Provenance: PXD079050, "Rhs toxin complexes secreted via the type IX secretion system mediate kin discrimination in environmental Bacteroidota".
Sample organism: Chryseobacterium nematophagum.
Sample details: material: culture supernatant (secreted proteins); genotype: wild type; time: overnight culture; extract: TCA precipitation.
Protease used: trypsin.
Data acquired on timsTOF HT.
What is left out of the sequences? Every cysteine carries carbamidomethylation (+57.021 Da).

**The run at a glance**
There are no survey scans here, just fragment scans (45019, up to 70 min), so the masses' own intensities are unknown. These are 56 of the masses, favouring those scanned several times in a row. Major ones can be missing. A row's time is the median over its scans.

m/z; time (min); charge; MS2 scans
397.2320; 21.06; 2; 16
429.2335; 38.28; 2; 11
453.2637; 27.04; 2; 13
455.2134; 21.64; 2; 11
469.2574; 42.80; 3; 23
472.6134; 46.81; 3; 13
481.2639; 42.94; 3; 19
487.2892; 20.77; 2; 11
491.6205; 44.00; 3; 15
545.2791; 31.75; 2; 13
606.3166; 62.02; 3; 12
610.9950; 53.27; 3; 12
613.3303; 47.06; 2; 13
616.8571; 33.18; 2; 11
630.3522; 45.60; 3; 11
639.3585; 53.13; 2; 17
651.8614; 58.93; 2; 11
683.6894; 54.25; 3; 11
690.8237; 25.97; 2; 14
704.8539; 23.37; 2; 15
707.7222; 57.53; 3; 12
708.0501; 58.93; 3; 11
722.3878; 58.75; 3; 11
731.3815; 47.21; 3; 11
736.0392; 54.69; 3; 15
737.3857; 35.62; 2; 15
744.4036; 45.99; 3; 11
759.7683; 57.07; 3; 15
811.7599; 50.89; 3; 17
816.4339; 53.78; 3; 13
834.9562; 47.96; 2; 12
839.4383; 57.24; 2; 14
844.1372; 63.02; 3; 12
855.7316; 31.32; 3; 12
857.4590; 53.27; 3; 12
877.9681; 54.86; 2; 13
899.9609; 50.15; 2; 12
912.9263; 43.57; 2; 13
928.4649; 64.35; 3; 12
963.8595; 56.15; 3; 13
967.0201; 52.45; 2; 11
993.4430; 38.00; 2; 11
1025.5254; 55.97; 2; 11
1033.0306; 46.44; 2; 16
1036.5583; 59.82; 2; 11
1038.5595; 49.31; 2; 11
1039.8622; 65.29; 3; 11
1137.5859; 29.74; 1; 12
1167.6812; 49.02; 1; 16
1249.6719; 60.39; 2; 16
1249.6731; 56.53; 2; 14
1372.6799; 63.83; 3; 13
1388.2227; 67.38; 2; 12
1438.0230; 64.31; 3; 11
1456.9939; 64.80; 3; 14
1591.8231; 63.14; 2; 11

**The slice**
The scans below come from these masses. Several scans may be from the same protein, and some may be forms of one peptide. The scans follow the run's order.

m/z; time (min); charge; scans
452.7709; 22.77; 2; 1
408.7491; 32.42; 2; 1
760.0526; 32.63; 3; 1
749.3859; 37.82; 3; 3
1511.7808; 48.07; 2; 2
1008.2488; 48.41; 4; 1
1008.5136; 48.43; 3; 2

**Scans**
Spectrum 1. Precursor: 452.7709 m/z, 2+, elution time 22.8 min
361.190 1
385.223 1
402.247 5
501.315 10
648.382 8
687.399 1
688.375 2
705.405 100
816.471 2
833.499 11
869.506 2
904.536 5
Putative peptide: AKGFVLNR
Assignment confidence: high
Protein: GEVED domain-containing protein (D1632_15945, A0A3M7LAN5)
Peak annotations: 385.223 -> y3-NH3, 402.247 -> y3, 501.315 -> y4, 648.382 -> y5, 688.375 -> y6-NH3, 705.405 -> y6, 816.471 -> y7-NH3, 833.499 -> y7, 904.536 -> prec

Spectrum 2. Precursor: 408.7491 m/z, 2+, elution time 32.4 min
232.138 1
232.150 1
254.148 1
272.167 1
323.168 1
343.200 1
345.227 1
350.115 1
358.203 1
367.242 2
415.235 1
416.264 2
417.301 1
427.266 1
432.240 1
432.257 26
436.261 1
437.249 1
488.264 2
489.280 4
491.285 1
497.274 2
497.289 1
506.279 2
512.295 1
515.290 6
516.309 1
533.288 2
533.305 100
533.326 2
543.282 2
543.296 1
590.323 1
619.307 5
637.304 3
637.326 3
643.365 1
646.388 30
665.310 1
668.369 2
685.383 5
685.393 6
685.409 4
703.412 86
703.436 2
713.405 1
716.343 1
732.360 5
Putative peptide: LGITSLGR
Assignment confidence: high
Protein: GEVED domain-containing protein (D1632_15945, A0A3M7LAN5)
Peak annotations: 232.138 -> y2, 343.200 -> y7-H2O²⁺, 345.227 -> y3, 415.235 -> y4-NH3, 432.257 -> y4, 515.290 -> y5-H2O, 533.305 -> y5, 646.388 -> y6, 685.393 -> y7-H2O, 703.412 -> y7

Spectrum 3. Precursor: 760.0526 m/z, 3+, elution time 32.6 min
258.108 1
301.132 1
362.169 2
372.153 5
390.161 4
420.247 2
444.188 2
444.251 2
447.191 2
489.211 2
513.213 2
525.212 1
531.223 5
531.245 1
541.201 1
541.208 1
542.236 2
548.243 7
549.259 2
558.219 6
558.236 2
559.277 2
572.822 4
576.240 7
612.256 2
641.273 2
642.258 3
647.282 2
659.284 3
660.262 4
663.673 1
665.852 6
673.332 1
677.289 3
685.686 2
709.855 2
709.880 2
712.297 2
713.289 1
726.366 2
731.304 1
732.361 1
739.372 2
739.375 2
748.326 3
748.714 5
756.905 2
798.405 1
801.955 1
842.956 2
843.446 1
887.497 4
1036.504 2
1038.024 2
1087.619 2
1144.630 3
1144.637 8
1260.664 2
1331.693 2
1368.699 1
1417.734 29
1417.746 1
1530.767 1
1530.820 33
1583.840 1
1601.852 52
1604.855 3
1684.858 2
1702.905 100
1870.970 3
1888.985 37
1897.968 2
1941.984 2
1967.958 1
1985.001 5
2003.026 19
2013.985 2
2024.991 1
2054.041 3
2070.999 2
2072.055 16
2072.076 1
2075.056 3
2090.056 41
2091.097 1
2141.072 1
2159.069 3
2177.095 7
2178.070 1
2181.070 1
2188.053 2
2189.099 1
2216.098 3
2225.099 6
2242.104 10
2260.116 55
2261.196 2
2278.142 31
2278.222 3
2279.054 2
Putative peptide: TSSNWTALSADGSLKPNQTTAK
Assignment confidence: high
Protein: GEVED domain-containing protein (D1632_15945, A0A3M7LAN5)
Peak annotations: 258.108 -> b3-H2O, 301.132 -> internal NW, 362.169 -> a4, 372.153 -> b4-H2O, 390.161 -> b4, 420.247 -> y4, 444.251 -> y8²⁺, 489.211 -> internal SNWT, 558.236 -> b5-H2O, 572.822 -> y11²⁺, 576.240 -> b5, 659.284 -> b6-H2O, 660.262 -> b6-NH3, 665.852 -> y13²⁺, 677.289 -> b6, 726.366 -> y21³⁺, 731.304 -> b7-NH3, 748.326 -> b7, 756.905 -> y15-H2O²⁺, 842.956 -> y17-H2O²⁺, 843.446 -> y17-NH3²⁺, 887.497 -> y8, 1087.619 -> y10, 1144.630 -> y11, 1417.734 -> y14, 1530.820 -> y15, 1583.840 -> y16-H2O, 1601.852 -> y16, 1702.905 -> y17, 1870.970 -> y18-H2O, 1888.985 -> y18, 1985.001 -> y19-H2O, 2003.026 -> y19, 2072.055 -> y20-H2O, 2090.056 -> y20, 2159.069 -> y21-H2O, 2177.095 -> y21, 2278.142 -> prec

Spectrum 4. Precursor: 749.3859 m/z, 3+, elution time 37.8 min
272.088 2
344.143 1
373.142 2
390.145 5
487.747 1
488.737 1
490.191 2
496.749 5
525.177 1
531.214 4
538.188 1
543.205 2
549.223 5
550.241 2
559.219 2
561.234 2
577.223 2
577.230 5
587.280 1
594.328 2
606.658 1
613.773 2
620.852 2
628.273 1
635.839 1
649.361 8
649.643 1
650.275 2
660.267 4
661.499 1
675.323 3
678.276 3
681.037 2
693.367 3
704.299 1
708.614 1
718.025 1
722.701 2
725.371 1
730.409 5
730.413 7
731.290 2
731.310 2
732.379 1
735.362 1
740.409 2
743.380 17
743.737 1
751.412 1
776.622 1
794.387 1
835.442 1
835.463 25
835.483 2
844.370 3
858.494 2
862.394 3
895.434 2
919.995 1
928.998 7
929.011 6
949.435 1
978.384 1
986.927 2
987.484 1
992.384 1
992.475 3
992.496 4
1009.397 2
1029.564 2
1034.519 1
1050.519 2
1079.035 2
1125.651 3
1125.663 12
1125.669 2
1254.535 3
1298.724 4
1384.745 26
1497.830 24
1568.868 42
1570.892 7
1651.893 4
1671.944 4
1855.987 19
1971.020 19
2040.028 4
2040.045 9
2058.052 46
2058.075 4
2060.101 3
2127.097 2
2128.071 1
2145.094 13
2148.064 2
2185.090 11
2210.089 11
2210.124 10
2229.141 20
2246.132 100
Putative peptide: TSSDWTALSGDGPLKPSQATVK
Assignment confidence: high
Protein: GEVED domain-containing protein (D1632_15945, A0A3M7LAN5)
Peak annotations: 373.142 -> b4-H2O, 490.191 -> internal SDWT, 559.219 -> b5-H2O, 577.223 -> b5, 620.852 -> y12²⁺, 649.361 -> y13²⁺, 650.275 -> a6, 660.267 -> b6-H2O, 678.276 -> b6, 730.409 -> y7, 731.290 -> b7-H2O, 740.409 -> y15-H2O²⁺, 743.380 -> prec-H2O³⁺, 835.463 -> y17²⁺, 858.494 -> y8, 862.394 -> b8, 919.995 -> y18-NH3²⁺, 949.435 -> b9, 992.475 -> b20-NH3²⁺, 1050.519 -> b21²⁺, 1125.663 -> y11, 1384.745 -> y14, 1497.830 -> y15, 1568.868 -> y16, 1651.893 -> y17-H2O, 1855.987 -> y18, 1971.020 -> y19, 2040.045 -> y20-H2O, 2058.052 -> y20, 2127.097 -> y21-H2O, 2128.071 -> y21-NH3, 2145.094 -> y21, 2246.132 -> prec

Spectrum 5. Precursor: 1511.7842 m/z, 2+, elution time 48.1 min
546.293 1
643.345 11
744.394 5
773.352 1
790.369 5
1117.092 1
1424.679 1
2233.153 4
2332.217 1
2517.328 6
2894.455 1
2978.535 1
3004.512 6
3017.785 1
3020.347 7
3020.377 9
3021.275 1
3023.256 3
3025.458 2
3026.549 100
Putative peptide: INYDANVPTDHLAGPAFQIQITPPSTNK
Assignment confidence: fairly high
Protein: GEVED domain-containing protein (D1632_15945, A0A3M7LAN5)
Peak annotations: 546.293 -> y5, 643.345 -> y6, 744.394 -> y7, 773.352 -> b7-NH3, 790.369 -> b7, 1117.092 -> y21²⁺, 1424.679 -> b13, 2233.153 -> y21, 2332.217 -> y22, 2517.328 -> y24

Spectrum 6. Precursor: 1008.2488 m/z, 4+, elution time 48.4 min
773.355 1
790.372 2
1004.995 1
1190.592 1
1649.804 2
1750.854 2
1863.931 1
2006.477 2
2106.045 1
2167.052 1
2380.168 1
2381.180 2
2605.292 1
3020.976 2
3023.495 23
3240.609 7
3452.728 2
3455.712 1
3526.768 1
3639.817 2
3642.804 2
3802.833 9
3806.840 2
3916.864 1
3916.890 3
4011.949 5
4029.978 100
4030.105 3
Putative peptide: INYDANVPTDHLAGPAFQIQ(+0.98)ITPPSTNKEGNAWTYGK
Assignment confidence: very low
Could also be: INYDANVPTDHLAGPAFQ(+0.98)IQITPPSTNKEGNAWTYGK - very low; IN(+0.98)YDANVPTDHLAGPAFQIQITPPSTNKEGNAWTYGK - very low; INYDAN(+0.98)VPTDHLAGPAFQIQITPPSTNKEGNAWTYGK - very low
Too few site-determining ions to place the modification firmly.
Protein: GEVED domain-containing protein (D1632_15945, A0A3M7LAN5), if the peptide is right
Peak annotations (best match): 773.355 -> b7-NH3, 790.372 -> b7, 1649.804 -> b16, 1750.854 -> y16, 1863.931 -> y17, 2106.045 -> y19, 2167.052 -> b20, 2381.180 -> b22, 3240.609 -> y30, 3639.817 -> y34, 3802.833 -> y35, 3916.890 -> y36, 4029.978 -> prec

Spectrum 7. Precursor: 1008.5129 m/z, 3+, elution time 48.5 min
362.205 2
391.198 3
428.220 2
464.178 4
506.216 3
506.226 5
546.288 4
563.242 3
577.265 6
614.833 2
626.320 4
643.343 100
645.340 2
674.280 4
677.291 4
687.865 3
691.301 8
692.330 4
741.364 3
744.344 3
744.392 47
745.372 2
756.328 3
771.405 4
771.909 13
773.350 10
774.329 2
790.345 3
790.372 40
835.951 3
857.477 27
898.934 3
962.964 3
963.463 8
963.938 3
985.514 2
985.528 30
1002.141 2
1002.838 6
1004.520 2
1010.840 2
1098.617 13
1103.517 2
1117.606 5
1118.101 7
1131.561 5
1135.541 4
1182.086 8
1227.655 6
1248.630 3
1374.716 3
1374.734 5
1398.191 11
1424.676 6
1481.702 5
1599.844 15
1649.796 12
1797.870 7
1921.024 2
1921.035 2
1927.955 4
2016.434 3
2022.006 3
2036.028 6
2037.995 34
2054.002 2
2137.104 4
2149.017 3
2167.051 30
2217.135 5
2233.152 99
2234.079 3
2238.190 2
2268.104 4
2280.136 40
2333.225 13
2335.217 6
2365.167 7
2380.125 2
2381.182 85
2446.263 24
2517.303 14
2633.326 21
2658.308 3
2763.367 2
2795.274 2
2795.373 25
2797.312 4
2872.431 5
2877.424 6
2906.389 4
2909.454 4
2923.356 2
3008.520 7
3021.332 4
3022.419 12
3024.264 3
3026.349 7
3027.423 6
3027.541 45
Compared with scan 5, this peptide measures about 0.96 Da heavier. Recurring here: that scan's b7, b13, y5, y6 and y7. Moved by the same mass: scan 5's y22 to 2333.225.
Putative peptide: INYDANVPTDHLAGPAFQ(+0.98)IQITPPSTNK
Assignment confidence: high
Protein: GEVED domain-containing protein (D1632_15945, A0A3M7LAN5)
Peak annotations: 362.205 -> y3, 391.198 -> b3, 464.178 -> internal NYDA, 506.226 -> b4, 546.288 -> y5, 577.265 -> b5, 626.320 -> y6-NH3, 643.343 -> y6, 674.280 -> b6-NH3, 687.865 -> y12²⁺, 691.301 -> b6, 741.364 -> b14²⁺, 744.392 -> y7, 771.909 -> y14²⁺, 773.350 -> b7-NH3, 790.372 -> b7, 835.951 -> y16²⁺, 857.477 -> y8, 898.934 -> b17²⁺, 963.463 -> b18²⁺, 985.528 -> y9, 1002.838 -> prec-NH3³⁺, 1098.617 -> y10, 1103.517 -> b10, 1131.561 -> b21-H2O²⁺, 1182.086 -> b22-H2O²⁺, 1227.655 -> y11, 1374.734 -> y12, 1424.676 -> b13, 1481.702 -> b14, 1599.844 -> y15, 1649.796 -> b16, 1921.024 -> y18, 2036.028 -> y19, 2137.104 -> y20, 2149.017 -> b20-H2O, 2167.051 -> b20, 2217.135 -> y21-NH3, 2280.136 -> b21, 2333.225 -> y22, 2381.182 -> b22, 2633.326 -> y25, 2763.367 -> b26, 2877.424 -> b27

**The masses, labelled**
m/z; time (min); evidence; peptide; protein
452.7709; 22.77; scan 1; AKGFVLNR; GEVED domain-containing protein (A0A3M7LAN5)
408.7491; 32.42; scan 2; LGITSLGR; GEVED domain-containing protein (A0A3M7LAN5)
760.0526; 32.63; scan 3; TSSNWTALSADGSLKPNQTTAK; GEVED domain-containing protein (A0A3M7LAN5)
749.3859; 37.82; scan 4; TSSDWTALSGDGPLKPSQATVK; GEVED domain-containing protein (A0A3M7LAN5)
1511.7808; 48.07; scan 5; INYDANVPTDHLAGPAFQIQITPPSTNK; GEVED domain-containing protein (A0A3M7LAN5)
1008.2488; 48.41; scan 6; INYDANVPTDHLAGPAFQIQ(+0.98)ITPPSTNKEGNAWTYGK (only a guess); GEVED domain-containing protein (A0A3M7LAN5), if the peptide is right
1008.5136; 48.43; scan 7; INYDANVPTDHLAGPAFQ(+0.98)IQITPPSTNK; GEVED domain-containing protein (A0A3M7LAN5)

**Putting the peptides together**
- Scans 1, 2, 3, 4, 5 and 7: 5 peptides of GEVED domain-containing protein (D1632_15945, A0A3M7LAN5). These scans cover residues 2226-2253, 2339-2360, 2695-2716, 2916-2923 and 2947-2954 of its 3014 residues. Scan 6 may belong here too.